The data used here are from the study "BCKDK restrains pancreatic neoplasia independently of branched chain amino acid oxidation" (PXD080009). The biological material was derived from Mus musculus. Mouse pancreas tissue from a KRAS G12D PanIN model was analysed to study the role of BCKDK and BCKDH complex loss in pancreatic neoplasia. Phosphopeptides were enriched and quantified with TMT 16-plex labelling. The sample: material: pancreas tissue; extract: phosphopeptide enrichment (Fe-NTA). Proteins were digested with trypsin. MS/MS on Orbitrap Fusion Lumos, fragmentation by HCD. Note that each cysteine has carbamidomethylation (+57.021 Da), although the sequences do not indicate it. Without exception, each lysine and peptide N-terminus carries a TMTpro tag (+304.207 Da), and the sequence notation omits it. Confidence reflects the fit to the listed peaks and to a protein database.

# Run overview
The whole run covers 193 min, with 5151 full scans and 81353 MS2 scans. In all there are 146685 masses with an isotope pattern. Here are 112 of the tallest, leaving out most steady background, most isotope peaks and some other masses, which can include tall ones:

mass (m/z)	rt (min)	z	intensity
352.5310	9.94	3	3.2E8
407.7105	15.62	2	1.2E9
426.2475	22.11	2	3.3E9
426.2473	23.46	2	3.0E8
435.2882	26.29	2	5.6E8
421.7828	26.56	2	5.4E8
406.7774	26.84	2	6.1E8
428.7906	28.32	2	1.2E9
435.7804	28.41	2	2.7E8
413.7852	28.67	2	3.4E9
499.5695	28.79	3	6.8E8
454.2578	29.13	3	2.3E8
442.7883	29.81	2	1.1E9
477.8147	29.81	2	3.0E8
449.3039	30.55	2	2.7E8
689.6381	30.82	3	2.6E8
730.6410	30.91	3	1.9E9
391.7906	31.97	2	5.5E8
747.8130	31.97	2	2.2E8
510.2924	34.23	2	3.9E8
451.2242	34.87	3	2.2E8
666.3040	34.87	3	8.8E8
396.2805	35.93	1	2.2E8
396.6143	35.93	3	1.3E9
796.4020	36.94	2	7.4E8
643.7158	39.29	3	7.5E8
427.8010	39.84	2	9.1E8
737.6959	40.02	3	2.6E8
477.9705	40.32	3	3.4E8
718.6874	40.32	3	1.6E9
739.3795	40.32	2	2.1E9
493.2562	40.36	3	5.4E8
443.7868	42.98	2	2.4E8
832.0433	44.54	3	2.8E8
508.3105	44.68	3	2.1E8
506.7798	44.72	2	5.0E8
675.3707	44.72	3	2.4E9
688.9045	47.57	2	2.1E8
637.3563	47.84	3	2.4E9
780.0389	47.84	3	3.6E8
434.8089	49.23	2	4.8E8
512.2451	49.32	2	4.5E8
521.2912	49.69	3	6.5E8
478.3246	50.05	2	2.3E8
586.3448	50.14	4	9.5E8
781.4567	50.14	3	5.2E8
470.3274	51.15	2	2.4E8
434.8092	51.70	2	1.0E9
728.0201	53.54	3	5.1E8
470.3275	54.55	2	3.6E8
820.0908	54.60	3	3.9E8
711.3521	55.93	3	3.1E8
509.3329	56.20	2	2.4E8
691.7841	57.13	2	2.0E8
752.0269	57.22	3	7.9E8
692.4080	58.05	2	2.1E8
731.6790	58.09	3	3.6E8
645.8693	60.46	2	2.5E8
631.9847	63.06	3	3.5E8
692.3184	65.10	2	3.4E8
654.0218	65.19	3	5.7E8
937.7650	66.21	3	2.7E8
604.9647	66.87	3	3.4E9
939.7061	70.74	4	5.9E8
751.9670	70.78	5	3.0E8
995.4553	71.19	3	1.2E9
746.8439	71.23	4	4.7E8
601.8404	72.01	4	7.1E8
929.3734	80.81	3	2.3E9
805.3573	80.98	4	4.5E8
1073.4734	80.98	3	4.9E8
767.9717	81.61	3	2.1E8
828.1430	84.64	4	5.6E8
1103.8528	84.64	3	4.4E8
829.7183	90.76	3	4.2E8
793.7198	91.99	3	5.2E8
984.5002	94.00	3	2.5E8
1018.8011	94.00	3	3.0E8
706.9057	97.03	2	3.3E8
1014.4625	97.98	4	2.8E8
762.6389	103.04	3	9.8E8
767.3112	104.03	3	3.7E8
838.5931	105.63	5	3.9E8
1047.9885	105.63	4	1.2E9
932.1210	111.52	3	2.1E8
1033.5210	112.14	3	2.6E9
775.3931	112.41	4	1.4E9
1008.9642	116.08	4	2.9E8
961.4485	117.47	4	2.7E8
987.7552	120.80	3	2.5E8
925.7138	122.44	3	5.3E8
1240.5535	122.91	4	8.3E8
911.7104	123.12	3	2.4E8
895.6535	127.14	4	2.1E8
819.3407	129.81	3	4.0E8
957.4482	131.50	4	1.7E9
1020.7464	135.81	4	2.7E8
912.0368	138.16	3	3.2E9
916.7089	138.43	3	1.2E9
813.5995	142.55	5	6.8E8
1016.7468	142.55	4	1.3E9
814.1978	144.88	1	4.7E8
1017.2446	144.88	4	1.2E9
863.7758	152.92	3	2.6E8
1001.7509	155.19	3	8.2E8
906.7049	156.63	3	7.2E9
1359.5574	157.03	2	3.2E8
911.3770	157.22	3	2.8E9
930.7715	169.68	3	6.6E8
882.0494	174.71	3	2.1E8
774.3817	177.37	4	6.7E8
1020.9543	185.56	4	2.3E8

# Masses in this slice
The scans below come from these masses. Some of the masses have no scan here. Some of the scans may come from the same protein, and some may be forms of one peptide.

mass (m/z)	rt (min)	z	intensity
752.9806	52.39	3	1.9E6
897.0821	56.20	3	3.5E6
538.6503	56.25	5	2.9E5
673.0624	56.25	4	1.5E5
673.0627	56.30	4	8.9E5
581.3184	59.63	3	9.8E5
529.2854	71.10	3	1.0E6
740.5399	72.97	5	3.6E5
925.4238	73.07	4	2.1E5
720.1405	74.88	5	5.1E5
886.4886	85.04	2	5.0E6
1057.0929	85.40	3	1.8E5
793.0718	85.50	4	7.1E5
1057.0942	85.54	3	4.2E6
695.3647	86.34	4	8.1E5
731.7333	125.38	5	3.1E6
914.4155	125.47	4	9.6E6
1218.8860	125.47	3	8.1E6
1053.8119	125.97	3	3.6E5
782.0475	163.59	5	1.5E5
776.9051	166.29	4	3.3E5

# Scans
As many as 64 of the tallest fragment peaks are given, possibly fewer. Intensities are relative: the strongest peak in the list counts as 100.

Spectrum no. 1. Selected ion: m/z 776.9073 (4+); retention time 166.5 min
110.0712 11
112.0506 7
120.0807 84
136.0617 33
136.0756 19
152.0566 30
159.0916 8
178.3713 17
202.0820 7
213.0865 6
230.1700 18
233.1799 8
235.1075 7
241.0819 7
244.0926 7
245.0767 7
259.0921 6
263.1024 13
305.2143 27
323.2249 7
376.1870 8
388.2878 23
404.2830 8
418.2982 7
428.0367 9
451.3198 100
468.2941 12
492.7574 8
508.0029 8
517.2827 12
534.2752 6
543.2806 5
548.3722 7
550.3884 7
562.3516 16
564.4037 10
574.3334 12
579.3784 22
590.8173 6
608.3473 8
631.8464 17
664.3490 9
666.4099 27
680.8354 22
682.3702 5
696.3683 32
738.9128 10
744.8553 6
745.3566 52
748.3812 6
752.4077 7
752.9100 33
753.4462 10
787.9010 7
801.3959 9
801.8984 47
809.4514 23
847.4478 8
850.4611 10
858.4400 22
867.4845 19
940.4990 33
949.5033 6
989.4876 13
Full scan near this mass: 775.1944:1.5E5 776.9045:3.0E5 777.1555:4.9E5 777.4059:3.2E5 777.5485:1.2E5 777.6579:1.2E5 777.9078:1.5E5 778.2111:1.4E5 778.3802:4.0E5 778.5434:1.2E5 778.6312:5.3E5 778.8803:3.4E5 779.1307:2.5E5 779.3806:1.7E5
Fragment annotation: Imm-F (120.08); internal-NS (202.08); internal-PD (213.09); internal-FD-CO (235.11); internal-DE (245.08); internal-FD (263.10); whole tag (305.21); internal-LFD (376.19); y1+ (451.32); b3-H3PO4++ (468.29); b3++ (517.28); y2-NH3+ (562.35); b5-H3PO4++ (574.33); y2+ (579.38); b6-H3PO4++ (631.85); y3+ (666.41); b6++ (680.84); b7-H3PO4++ (696.37); b7++ (745.36); p-H3PO4++++ (752.41); b8-H3PO4++ (752.91); y4+ (753.45); b8++ (801.90); b9-H3PO4++ (809.45); y5-NH3+ (850.46); b9++ (858.44); y5+ (867.48); b11-H3PO4++ (940.50); b11++ (989.49)
Candidate peptides:
1) KS(+79.97)EPDDELLFDFLNSSQK, firm, 99%
Protein: Golgin subfamily A member 5 (Golga5, Q9QYE6)

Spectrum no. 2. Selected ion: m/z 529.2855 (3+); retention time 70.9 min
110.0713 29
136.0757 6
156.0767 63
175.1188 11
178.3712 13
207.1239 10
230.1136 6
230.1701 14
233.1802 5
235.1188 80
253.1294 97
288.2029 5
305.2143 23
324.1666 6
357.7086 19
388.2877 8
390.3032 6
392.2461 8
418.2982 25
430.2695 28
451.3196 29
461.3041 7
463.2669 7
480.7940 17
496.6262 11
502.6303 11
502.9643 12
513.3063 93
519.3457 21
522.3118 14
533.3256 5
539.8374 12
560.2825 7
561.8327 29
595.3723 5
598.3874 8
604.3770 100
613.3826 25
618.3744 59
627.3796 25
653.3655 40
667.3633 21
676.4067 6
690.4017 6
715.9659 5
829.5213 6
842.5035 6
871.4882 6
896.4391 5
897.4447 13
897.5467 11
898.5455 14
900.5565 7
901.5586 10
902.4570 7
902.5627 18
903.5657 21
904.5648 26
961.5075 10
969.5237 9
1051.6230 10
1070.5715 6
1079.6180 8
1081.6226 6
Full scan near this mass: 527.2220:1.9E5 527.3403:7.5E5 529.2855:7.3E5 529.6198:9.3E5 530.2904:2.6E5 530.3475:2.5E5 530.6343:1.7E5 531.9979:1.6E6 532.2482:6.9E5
Fragment annotation: Imm-H (110.07); y1+ (156.08); y2-H2O+ (235.12); y2+ (253.13); whole tag (305.21); a1+ (390.30); b1+ (418.30); b5++ (430.27); y4+ (463.27); p-H3PO4+++ (496.63); b7-H3PO4++ (513.31); b2+ (519.35); b8-H3PO4++ (561.83); b3-H2O+ (598.39); b9-H3PO4++ (618.37); b9++ (667.36); b5-NH3+ (842.50); y9-H3PO4+ (969.52); y10-H3PO4+ (1070.57)
Candidate peptides:
1) LTPSRPS(+79.97)PLPH, firm, 99%
Protein: KH domain-containing, RNA-binding, signal transduction-associated protein 1 (Khdrbs1, Q60749)

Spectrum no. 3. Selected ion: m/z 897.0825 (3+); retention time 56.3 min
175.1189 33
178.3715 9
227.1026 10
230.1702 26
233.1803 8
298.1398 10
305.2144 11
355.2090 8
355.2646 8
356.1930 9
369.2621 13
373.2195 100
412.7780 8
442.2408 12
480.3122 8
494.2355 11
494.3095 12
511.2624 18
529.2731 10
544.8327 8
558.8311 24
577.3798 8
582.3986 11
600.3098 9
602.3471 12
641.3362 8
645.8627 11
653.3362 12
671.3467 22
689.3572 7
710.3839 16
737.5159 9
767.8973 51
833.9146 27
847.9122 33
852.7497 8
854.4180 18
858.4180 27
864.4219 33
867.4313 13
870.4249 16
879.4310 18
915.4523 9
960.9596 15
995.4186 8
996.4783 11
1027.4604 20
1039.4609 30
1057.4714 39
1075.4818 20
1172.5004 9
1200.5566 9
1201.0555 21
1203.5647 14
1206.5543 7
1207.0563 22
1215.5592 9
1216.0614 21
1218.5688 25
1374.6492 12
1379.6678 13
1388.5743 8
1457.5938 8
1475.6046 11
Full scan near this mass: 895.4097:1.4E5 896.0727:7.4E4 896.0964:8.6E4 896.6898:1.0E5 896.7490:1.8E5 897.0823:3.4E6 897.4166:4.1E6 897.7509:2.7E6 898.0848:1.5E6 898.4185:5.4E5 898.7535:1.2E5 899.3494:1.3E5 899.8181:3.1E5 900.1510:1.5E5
Fragment annotation: y1+ (175.12); internal-PE (227.10); internal-PEA (298.14); whole tag (305.21); y3-H2O+ (355.21); y3-NH3+ (356.19); b1++ (369.26); y3+ (373.22); b2++ (412.78); y4-H3PO4+ (442.24); b3++ (494.31); y5-H3PO4+ (529.27); b4++ (558.83); y6-H3PO4+ (600.31); b5++ (602.35); b6++ (645.86); y7-H3PO4+ (671.35); b7++ (710.38); b1+ (737.52); b8++ (767.90); b9++ (847.91); p-H3PO4+++ (864.42); b11++ (960.96); y9+ (995.42); b12++ (996.48); y10-H3PO4+ (1057.47); y11-H3PO4+ (1172.50); y13-H3PO4+ (1388.57); y14-H3PO4+ (1475.60)
Candidate peptides:
1) KSYESSEDCPEAASS(+79.97)PTR, firm, 98%
Protein: RNA demethylase ALKBH5 (Alkbh5, Q3TSG4)

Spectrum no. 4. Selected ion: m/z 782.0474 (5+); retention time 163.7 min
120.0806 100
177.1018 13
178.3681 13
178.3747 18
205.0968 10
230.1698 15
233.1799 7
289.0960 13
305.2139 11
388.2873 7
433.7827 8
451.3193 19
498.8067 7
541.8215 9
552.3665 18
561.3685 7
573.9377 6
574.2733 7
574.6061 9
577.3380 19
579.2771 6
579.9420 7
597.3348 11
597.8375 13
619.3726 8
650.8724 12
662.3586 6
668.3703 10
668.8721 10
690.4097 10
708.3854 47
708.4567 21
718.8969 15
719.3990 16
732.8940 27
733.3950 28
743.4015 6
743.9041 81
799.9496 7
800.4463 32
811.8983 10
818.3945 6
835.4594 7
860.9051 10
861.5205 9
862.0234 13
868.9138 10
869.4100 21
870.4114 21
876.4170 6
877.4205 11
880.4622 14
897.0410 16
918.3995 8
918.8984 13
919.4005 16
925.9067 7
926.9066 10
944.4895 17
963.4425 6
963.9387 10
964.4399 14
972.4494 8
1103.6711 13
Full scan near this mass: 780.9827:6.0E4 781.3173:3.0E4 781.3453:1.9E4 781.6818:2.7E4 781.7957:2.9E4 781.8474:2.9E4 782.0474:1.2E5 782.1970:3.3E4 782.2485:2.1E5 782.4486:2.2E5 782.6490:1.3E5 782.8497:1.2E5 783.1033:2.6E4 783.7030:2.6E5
Fragment annotation: Imm-F (120.08); internal-CQ (289.10); whole tag (305.21); y1+ (451.32); b4++ (541.82); y2+ (552.37); internal-AGK (561.37); b5++ (577.34); internal-GKE (619.37); b6++ (650.87); internal-AGKE (690.41); b7++ (708.39); y4+ (708.46); b8++ (743.90); b9++ (800.45); y11++ (861.52); y11++ isotope (862.02); b10++ (880.46); y12++ (897.04); b11++ (944.49); y8+ (1103.67)
Candidate peptides:
1) SKEEAFDAICQLIAGKEPANIGVTK, firm, 99%
Protein: Tubulin polymerization-promoting protein family member 3 (Tppp3, Q9CRB6)

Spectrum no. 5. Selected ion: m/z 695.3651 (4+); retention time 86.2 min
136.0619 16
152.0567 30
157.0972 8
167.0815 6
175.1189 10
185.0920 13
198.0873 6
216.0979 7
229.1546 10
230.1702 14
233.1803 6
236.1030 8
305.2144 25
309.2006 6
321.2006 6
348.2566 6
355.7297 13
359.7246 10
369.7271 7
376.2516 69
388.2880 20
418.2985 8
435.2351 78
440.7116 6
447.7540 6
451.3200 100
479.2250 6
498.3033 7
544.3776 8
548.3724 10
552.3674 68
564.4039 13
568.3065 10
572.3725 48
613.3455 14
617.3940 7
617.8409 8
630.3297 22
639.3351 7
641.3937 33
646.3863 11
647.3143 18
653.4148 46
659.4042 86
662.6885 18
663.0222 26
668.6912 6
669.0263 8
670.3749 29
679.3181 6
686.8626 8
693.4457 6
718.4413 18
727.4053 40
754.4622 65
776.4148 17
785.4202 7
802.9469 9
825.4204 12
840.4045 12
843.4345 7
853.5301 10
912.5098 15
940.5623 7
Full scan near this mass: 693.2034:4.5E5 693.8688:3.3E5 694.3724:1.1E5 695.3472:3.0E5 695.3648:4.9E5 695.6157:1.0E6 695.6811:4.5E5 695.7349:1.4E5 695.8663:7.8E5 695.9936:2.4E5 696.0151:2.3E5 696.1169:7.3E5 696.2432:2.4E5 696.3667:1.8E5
Fragment annotation: internal-GV (157.10); internal-SP-H2O (167.08); internal-SP (185.09); internal-NT-H2O (198.09); internal-NT (216.10); whole tag (305.21); a1+ (348.26); b1+ (376.25); y1+ (451.32); a3+ (544.38); y2+ (552.37); b3+ (572.37); b4-H2O+ (641.39); y3+ (653.41); b4+ (659.40); y4+ (754.46); y5+ (853.53); b7-H3PO4+ (912.51); y6+ (940.56)
Candidate peptides:
1) APVSPSS(+79.97)PSGVSSVNTSVTTTK, tentative, 45%
2) APVSPS(+79.97)SPSGVSSVNTSVTTTK, speculative, 20%
3) APVS(+79.97)PSSPSGVSSVNTSVTTTK, speculative, 15%
Protein: Golgin subfamily A member 5 (Golga5, Q9QYE6), if the peptide is right

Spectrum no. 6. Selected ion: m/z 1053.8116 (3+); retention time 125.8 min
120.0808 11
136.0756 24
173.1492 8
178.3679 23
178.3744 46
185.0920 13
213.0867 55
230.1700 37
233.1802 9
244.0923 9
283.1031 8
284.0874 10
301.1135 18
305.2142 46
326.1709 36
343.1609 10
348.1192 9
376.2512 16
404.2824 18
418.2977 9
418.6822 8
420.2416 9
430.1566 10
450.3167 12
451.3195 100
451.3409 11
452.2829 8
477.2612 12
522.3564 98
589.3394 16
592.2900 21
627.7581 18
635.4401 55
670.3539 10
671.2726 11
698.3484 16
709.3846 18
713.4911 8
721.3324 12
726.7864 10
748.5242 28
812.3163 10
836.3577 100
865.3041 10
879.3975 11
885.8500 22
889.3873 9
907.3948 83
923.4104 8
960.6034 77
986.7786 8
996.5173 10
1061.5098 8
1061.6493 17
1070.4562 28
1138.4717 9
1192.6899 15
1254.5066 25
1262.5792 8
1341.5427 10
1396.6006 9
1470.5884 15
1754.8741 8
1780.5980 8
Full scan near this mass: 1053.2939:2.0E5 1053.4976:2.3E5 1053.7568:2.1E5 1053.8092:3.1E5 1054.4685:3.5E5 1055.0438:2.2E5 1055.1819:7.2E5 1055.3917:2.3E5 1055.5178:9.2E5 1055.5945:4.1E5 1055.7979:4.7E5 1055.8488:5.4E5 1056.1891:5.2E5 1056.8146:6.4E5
Fragment annotation: Imm-Y (136.08); internal-PD-CO (185.09); internal-PD (213.09); internal-NE (244.09); internal-EGN-H2O (283.10); internal-EGN (301.11); whole tag (305.21); internal-PDI (326.17); internal-NEV (343.16); internal-EGNE (430.16); y1+ (451.32); b2+ (477.26); y2+ (522.36); b3+ (592.29); y3+ (635.44); b4+ (721.33); y4+ (748.52); b5+ (836.36); a6+ (879.40); b6-H2O+ (889.39); b6+ (907.39); y6+ (960.60); y7+ (1061.65); b7+ (1070.46); y8+ (1192.69); b9-H3PO4+ (1254.51); b10-H3PO4+ (1341.54); b11-H3PO4+ (1470.59)
Candidate peptides:
1) GDDEDAYS(+79.97)DSEGNEVMTPDILAK, good, 95%
Protein: Protein phosphatase inhibitor 2 (Ppp1r2, Q9DCL8)

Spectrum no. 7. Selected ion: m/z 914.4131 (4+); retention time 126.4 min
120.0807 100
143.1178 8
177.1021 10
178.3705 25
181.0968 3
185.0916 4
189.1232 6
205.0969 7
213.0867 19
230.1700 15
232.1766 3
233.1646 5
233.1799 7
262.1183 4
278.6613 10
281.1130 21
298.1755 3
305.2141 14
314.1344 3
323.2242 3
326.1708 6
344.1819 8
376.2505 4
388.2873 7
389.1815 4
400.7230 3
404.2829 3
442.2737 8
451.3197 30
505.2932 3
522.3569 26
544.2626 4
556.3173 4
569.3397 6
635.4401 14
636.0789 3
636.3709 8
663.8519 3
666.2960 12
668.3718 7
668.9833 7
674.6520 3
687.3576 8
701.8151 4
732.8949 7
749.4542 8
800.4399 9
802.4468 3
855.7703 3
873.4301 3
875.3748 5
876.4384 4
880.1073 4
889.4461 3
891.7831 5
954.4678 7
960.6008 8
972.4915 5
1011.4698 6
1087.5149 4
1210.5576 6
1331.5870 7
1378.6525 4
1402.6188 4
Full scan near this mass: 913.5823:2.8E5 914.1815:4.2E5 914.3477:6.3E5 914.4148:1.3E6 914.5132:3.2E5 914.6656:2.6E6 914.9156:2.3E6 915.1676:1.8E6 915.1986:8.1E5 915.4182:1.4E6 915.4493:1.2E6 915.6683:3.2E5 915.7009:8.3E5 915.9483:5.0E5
Relative to scan 6, this peptide measures about 495.21 Da heavier. Recurring here: scan 6's y1+, y2+, y3+ and y6+. Shifted by that mass: that scan's b2+ to 972.49 (b6+ here), b3+ to 1087.51 (b7+ here), b5+ to 1331.59 (b9+ here), b6+ to 1402.62 (b10+ here).
Fragment annotation: b2++ (278.66); whole tag (305.21); internal-TPD (314.13); internal-PDI (326.17); b3++ (344.18); b4++ (400.72); b1+ (442.27); y1+ (451.32); y2+ (522.36); b7++ (544.26); b2+ (556.32); y3+ (635.44); b9++ (666.30); b3+ (687.36); b10++ (701.82); b4+ (800.44); b13-H3PO4++ (875.37); y6+ (960.60); b6+ (972.49); b7+ (1087.51); b9+ (1331.59); b10+ (1402.62)
Candidate peptides:
1) HNMIGDDEDAYS(+79.97)DSEGNEVMTPDILAK, tentative, 60%
2) HNMIGDDEDAYSDSEGNEVMT(+79.97)PDILAK, speculative, 25%
3) HNMIGDDEDAYSDS(+79.97)EGNEVMTPDILAK, speculative, 10%
Protein: Protein phosphatase inhibitor 2 (Ppp1r2, Q9DCL8)

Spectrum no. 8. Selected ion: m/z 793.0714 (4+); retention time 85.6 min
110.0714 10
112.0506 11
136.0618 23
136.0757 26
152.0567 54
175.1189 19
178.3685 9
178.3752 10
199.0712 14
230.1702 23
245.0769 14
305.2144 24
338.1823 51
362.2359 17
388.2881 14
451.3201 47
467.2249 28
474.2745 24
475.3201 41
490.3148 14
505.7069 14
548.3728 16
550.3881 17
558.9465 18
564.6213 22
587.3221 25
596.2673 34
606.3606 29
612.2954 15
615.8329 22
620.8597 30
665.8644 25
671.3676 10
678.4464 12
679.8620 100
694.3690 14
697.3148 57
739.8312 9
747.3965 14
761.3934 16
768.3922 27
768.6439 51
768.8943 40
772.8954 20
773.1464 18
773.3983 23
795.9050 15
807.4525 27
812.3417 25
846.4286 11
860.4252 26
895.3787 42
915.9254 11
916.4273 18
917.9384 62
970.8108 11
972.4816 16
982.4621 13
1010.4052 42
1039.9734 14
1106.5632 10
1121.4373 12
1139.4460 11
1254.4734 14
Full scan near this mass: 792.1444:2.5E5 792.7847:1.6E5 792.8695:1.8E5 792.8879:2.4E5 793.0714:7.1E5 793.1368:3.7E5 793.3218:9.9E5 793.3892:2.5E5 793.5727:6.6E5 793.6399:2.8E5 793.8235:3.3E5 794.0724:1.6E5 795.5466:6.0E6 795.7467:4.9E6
Fragment annotation: Imm-Y (136.08); y1+ (175.12); internal-ED (245.08); whole tag (305.21); y2+ (338.18); b1+ (362.24); y3+ (467.22); b7++ (474.27); b2+ (475.32); y8-H3PO4++ (505.71); b9++ (587.32); y4+ (596.27); b3+ (606.36); b10++ (615.83); b11++ (679.86); y5+ (697.31); b12++ (761.39); b13-H3PO4++ (795.91); y6+ (812.34); b14-H3PO4++ (860.43); y7-H3PO4+ (895.38); b15-H3PO4++ (917.94); b16-H3PO4++ (982.46); y8-H3PO4+ (1010.41); b17-H3PO4++ (1039.97); y9-H3PO4+ (1139.45); y10-H3PO4+ (1254.47)
Candidate peptides:
1) GLMAGGRPEGQYS(+79.97)EDEDT(+79.97)DTEEYR, firm, 99%
Protein: Chaperone Ric-8A (Ric8a, Q3TIR3)

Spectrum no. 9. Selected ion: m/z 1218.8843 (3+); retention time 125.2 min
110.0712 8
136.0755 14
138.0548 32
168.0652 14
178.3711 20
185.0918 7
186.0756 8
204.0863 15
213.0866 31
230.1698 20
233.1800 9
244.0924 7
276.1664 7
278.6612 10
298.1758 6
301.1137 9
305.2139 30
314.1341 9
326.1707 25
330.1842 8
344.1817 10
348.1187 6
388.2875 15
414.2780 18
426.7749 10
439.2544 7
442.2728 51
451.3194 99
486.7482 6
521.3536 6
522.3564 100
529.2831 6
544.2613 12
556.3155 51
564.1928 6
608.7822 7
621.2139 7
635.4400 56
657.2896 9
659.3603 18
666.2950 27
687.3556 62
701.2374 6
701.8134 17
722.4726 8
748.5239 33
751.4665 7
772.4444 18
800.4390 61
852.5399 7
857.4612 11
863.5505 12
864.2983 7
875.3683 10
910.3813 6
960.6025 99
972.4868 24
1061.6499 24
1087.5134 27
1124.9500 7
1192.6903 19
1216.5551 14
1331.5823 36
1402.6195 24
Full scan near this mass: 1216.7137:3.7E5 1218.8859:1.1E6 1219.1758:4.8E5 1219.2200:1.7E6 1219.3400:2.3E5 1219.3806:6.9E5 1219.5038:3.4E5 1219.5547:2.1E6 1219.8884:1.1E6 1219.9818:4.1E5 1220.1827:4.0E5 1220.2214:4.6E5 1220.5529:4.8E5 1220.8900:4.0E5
Relative to scan 6, the neutral mass is about 495.22 Da heavier. The peaks in common include that scan's y1+, y2+, y3+, y4+, y6+, y7+ and y8+. Shifted by that mass: scan 6's b2+ to 972.49 (b6+ here), b3+ to 1087.51 (b7+ here), b4+ to 1216.56 (b8+ here), b5+ to 1331.58 (b9+ here), b6+ to 1402.62 (b10+ here).
Fragment annotation: Imm-H (110.07); Imm-Y (136.08); internal-PD-CO (185.09); internal-PD (213.09); internal-NE (244.09); b2++ (278.66); internal-EGN (301.11); whole tag (305.21); internal-TPD (314.13); internal-PDI (326.17); b3++ (344.18); a1+ (414.28); internal-PDIL (439.25); b1+ (442.27); y1+ (451.32); b6++ (486.75); y2+ (522.36); b7++ (544.26); b2+ (556.32); b8++ (608.78); y3+ (635.44); b9-H2O++ (657.29); a3+ (659.36); b9++ (666.30); b3+ (687.36); b10++ (701.81); y4+ (748.52); a4+ (772.44); b4+ (800.44); b5+ (857.46); y5+ (863.55); b13-H3PO4++ (875.37); y6+ (960.60); b6+ (972.49); y7+ (1061.65); b7+ (1087.51); y8+ (1192.69); b8+ (1216.56); b9+ (1331.58); b10+ (1402.62)
Candidate peptides:
1) HNMIGDDEDAYS(+79.97)DSEGNEVMTPDILAK, good, 90%
2) HNMIGDDEDAYSDS(+79.97)EGNEVMTPDILAK, speculative, 10%
Protein: Protein phosphatase inhibitor 2 (Ppp1r2, Q9DCL8)

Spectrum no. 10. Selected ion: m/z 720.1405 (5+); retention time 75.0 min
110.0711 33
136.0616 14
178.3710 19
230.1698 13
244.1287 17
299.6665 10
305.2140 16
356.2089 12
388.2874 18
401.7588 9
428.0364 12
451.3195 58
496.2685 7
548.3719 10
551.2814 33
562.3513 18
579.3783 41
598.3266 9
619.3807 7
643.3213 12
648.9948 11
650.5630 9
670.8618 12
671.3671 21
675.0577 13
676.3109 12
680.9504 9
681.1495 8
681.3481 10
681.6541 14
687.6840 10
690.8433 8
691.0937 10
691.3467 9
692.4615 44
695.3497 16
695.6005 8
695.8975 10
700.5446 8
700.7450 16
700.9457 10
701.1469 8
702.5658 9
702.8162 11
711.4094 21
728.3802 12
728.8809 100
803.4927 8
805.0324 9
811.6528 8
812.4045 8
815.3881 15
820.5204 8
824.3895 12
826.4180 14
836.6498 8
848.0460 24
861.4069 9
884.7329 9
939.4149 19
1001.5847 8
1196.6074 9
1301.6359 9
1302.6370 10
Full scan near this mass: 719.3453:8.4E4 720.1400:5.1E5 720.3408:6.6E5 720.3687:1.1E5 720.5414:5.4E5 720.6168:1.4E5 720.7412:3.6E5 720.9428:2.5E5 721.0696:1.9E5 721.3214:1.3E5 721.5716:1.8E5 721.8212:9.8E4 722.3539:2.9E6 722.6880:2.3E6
Fragment annotation: Imm-H (110.07); whole tag (305.21); y1+ (451.32); y2-NH3+ (562.35); y2+ (579.38); b6-H3PO4++ (671.37); y8-NH3++ (681.35); y13+++ (681.65); y3+ (692.46); p-H3PO4^5 (700.54); p-H3PO4^5 isotope (700.75); p-H3PO4^5 2nd isotope (700.95); p-H3PO4^5 3rd isotope (701.15); b7-H3PO4++ (728.88); y4-NH3+ (803.49); y4+ (820.52)
Candidate peptides:
1) KYQEDS(+79.97)DPERS(+79.97)DYEEHQLQK, fair, 70%
2) KYQEDS(+79.97)DPERSDY(+79.97)EEHQLQK, speculative, 20%
Protein: RNA demethylase ALKBH5 (Alkbh5, Q3TSG4)

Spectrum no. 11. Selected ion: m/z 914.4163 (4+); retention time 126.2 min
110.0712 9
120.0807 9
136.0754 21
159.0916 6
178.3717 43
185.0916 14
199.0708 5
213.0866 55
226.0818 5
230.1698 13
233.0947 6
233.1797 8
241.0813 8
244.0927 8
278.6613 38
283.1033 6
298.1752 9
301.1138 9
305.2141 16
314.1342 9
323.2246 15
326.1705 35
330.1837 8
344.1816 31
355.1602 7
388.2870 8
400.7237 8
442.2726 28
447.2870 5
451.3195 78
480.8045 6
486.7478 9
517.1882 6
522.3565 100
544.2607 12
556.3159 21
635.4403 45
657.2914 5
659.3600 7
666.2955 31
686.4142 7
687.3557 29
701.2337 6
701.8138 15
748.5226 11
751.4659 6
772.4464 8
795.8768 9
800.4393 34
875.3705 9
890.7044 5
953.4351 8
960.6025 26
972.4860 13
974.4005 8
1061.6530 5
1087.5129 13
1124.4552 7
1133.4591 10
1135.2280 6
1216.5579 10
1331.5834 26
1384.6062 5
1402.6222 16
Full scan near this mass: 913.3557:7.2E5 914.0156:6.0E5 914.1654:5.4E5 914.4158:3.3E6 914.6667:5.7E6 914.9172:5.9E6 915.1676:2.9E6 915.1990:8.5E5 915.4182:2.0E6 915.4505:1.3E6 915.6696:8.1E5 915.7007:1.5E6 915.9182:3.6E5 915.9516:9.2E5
The same neutral mass as scan 9, at another charge. Recurring here: scan 9's b10+, b10++, y1+, y2+, y3+, y4+, y6+ and y7+.
Fragment annotation: Imm-H (110.07); Imm-Y (136.08); internal-PD-CO (185.09); internal-PD (213.09); internal-NE-H2O (226.08); internal-MT (233.09); internal-NE (244.09); b2++ (278.66); internal-EGN-H2O (283.10); internal-EGN (301.11); whole tag (305.21); internal-TPD (314.13); internal-PDI (326.17); b3++ (344.18); b4++ (400.72); b1+ (442.27); y1+ (451.32); y6++ (480.80); b6++ (486.75); y2+ (522.36); b7++ (544.26); b2+ (556.32); y3+ (635.44); b9-H2O++ (657.29); a3+ (659.36); b9++ (666.30); b3+ (687.36); b10++ (701.81); y4+ (748.52); a4+ (772.45); b4+ (800.44); b13-H3PO4++ (875.37); y6+ (960.60); b6+ (972.49); y7+ (1061.65); b7+ (1087.51); b18-H3PO4++ (1133.46); b8+ (1216.56); b9+ (1331.58); b10-H2O+ (1384.61); b10+ (1402.62)
Candidate peptides:
1) HNMIGDDEDAYS(+79.97)DSEGNEVMTPDILAK, good, 90%
2) HNMIGDDEDAYSDS(+79.97)EGNEVMTPDILAK, speculative, 10%
Protein: Protein phosphatase inhibitor 2 (Ppp1r2, Q9DCL8)

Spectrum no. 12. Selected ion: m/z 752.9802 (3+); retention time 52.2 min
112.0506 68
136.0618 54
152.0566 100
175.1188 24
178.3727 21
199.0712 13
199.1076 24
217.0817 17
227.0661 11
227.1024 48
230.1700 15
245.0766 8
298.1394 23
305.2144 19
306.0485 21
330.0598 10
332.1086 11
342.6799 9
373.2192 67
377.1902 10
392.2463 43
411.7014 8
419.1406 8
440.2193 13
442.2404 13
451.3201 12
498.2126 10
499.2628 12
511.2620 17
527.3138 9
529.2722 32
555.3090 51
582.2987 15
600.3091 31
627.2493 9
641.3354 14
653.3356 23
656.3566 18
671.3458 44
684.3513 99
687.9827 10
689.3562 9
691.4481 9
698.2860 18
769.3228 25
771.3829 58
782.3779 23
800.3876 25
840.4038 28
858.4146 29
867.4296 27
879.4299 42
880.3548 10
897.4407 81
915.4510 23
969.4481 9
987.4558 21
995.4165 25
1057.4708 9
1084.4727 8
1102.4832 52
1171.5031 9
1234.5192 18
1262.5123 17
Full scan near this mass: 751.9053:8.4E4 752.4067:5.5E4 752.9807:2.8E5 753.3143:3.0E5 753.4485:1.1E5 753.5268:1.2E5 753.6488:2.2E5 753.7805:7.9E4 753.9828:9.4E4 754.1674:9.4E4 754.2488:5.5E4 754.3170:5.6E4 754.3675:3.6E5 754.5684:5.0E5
Relative to scan 3, the neutral mass is about 432.31 Da lighter. Shared peaks include that scan's y1+, y3+ and y9+.
Fragment annotation: y1+ (175.12); internal-ES-H2O (199.07); internal-PT (199.11); internal-ES (217.08); internal-ED-H2O (227.07); internal-PE (227.10); internal-ED (245.08); internal-PEA (298.14); whole tag (305.21); internal-SED (332.11); y3+ (373.22); b1+ (392.25); internal-SSED (419.14); y4-H3PO4+ (442.24); y9++ (498.21); a2+ (527.31); y5-H3PO4+ (529.27); b2+ (555.31); y6-H3PO4+ (600.31); y5+ (627.25); a3+ (656.36); y7-H3PO4+ (671.35); b3+ (684.35); y6+ (698.29); y7+ (769.32); b4+ (771.38); y8-H3PO4+ (800.39); b5-H2O+ (840.40); b5+ (858.41); y8-H2O+ (880.35); y9-H3PO4+ (897.44); b6-H2O+ (969.45); b6+ (987.46); y9+ (995.42); y10-H3PO4+ (1057.47); b7-H2O+ (1084.47); b7+ (1102.48); a8+ (1234.52); b8+ (1262.51)
Candidate peptides:
1) SYESSEDCPEAASS(+79.97)PTR, firm, 98%
Protein: RNA demethylase ALKBH5 (Alkbh5, Q3TSG4)

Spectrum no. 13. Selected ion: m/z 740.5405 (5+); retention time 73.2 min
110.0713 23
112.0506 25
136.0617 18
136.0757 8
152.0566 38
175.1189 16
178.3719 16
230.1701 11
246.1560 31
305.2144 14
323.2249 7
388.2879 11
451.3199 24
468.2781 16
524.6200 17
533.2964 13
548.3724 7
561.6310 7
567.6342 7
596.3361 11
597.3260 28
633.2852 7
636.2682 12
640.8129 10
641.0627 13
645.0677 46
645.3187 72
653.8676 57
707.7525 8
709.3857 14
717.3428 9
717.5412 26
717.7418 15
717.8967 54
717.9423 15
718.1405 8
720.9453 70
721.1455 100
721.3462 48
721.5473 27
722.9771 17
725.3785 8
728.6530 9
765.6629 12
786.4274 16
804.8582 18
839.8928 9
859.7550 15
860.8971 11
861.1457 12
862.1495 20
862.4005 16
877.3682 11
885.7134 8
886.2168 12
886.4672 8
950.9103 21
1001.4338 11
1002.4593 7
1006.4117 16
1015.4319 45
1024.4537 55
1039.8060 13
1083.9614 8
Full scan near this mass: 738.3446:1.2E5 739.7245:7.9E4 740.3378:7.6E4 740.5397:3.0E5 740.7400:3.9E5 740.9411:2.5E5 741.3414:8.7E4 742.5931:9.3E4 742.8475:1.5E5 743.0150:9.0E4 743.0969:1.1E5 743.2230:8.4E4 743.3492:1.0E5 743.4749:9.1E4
Fragment annotation: Imm-H (110.07); Imm-Y (136.08); y1+ (175.12); y2+ (246.16); whole tag (305.21); b1+ (468.28); y10+++ (524.62); y6++ (533.30); y11+++ (567.63); b2+ (596.34); y7++ (597.33); y5+ (633.29); y8++ (653.87); y9-NH3++ (709.39); y9++ (717.90); p-H3PO4^5 (720.95); p-H3PO4^5 isotope (721.15); p-H3PO4^5 2nd isotope (721.35); p-H3PO4^5 3rd isotope (721.55); b3+ (725.38); y10++ (786.43); b11-H3PO4++ (804.86); y18+++ (859.76); b13-H3PO4++ (950.91); b14-H3PO4++ (1015.43); b6-H3PO4+ (1024.45); b15-H3PO4++ (1083.96)
Candidate peptides:
1) YQEDS(+79.97)DPERSDYEEHQLQKEEEAR, good, 85%
2) YQEDSDPERS(+79.97)DYEEHQLQKEEEAR, speculative, 15%
Protein: RNA demethylase ALKBH5 (Alkbh5, Q3TSG4)

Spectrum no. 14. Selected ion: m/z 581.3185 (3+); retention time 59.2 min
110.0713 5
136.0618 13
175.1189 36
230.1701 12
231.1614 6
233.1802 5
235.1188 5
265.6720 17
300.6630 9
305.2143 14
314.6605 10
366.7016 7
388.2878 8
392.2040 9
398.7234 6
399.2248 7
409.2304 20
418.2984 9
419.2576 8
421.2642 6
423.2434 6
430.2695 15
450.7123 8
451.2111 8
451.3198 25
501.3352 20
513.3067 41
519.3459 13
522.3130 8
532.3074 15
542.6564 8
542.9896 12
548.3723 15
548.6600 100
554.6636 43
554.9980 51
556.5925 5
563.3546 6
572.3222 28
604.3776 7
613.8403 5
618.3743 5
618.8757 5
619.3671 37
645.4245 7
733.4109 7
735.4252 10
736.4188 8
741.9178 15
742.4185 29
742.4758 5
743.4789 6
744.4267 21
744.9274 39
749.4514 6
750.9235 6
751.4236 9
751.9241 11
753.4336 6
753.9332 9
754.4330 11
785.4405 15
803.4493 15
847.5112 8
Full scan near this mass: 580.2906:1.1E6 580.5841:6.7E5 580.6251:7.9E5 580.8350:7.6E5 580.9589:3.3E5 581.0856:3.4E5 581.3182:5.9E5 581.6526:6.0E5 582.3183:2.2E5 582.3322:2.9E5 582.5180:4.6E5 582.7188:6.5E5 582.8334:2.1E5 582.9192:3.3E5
Relative to scan 2, the neutral mass is about 156.10 Da heavier. Shared peaks include that scan's b1+, b2+ and b5++. Shifted by that mass: that scan's y2+ to 409.23 (y3+ here), y4+ to 619.37 (y5+ here).
Fragment annotation: Imm-H (110.07); y1+ (175.12); whole tag (305.21); y3-NH3+ (392.20); y3+ (409.23); b1+ (418.30); b5-H2O++ (421.26); b5++ (430.27); b2-H2O+ (501.34); b7-H3PO4++ (513.31); b2+ (519.35); y4+ (522.31); p-H3PO4+++ (548.66); y11-H3PO4++ (613.84); b9-H3PO4++ (618.37); b9-H3PO4++ isotope (618.88); y5+ (619.37); b11-H3PO4++ (735.43); y7-H3PO4+ (785.44)
Candidate peptides:
1) LTPSRPS(+79.97)PLPHR, good, 90%
Protein: KH domain-containing, RNA-binding, signal transduction-associated protein 1 (Khdrbs1, Q60749)

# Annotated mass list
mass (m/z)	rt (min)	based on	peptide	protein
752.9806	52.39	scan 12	SYESSEDCPEAASS(+79.97)PTR	Alkbh5
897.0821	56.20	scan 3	KSYESSEDCPEAASS(+79.97)PTR	Alkbh5
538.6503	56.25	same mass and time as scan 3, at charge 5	KSYESSEDCPEAASS(+79.97)PTR	Alkbh5
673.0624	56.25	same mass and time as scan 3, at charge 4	KSYESSEDCPEAASS(+79.97)PTR	Alkbh5
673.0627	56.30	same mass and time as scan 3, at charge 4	KSYESSEDCPEAASS(+79.97)PTR	Alkbh5
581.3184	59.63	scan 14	LTPSRPS(+79.97)PLPHR	Khdrbs1
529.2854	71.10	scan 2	LTPSRPS(+79.97)PLPH	Khdrbs1
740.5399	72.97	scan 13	YQEDS(+79.97)DPERSDYEEHQLQKEEEAR (site uncertain)	Alkbh5
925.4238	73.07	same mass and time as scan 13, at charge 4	YQEDS(+79.97)DPERSDYEEHQLQKEEEAR (site uncertain)	Alkbh5
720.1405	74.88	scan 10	KYQEDS(+79.97)DPERS(+79.97)DYEEHQLQK (site uncertain)	Alkbh5
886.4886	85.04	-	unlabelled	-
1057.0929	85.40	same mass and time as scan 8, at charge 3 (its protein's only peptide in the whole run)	GLMAGGRPEGQYS(+79.97)EDEDT(+79.97)DTEEYR	Ric8a (rests on one peptide)
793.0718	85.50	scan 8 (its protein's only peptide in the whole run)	GLMAGGRPEGQYS(+79.97)EDEDT(+79.97)DTEEYR	Ric8a (rests on one peptide)
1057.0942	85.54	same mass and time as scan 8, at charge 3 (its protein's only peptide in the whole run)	GLMAGGRPEGQYS(+79.97)EDEDT(+79.97)DTEEYR	Ric8a (rests on one peptide)
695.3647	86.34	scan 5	APVSPSS(+79.97)PSGVSSVNTSVTTTK (only a guess)	Golga5, if the peptide is right
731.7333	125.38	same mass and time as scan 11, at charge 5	HNMIGDDEDAYS(+79.97)DSEGNEVMTPDILAK (site uncertain)	Ppp1r2
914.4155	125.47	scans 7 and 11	HNMIGDDEDAYS(+79.97)DSEGNEVMTPDILAK (site uncertain)	Ppp1r2
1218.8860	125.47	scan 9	HNMIGDDEDAYS(+79.97)DSEGNEVMTPDILAK (site uncertain)	Ppp1r2
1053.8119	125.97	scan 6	GDDEDAYS(+79.97)DSEGNEVMTPDILAK	Ppp1r2
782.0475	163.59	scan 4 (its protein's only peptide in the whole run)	SKEEAFDAICQLIAGKEPANIGVTK	Tppp3 (rests on one peptide)
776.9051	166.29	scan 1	KS(+79.97)EPDDELLFDFLNSSQK	Golga5

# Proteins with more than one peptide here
- Scans 2 and 14: 2 peptides of KH domain-containing, RNA-binding, signal transduction-associated protein 1 (Khdrbs1, Q60749). These scans cover residues 32-43 of its 443 residues.
- Scans 3, 10, 12 and 13: 4 peptides of RNA demethylase ALKBH5 (Alkbh5, Q3TSG4). These scans cover residues 60-84 and 371-388 of its 395 residues.
- Scans 6, 7, 9 and 11: 2 peptides of Protein phosphatase inhibitor 2 (Ppp1r2, Q9DCL8). These scans cover residues 77-103 of its 206 residues.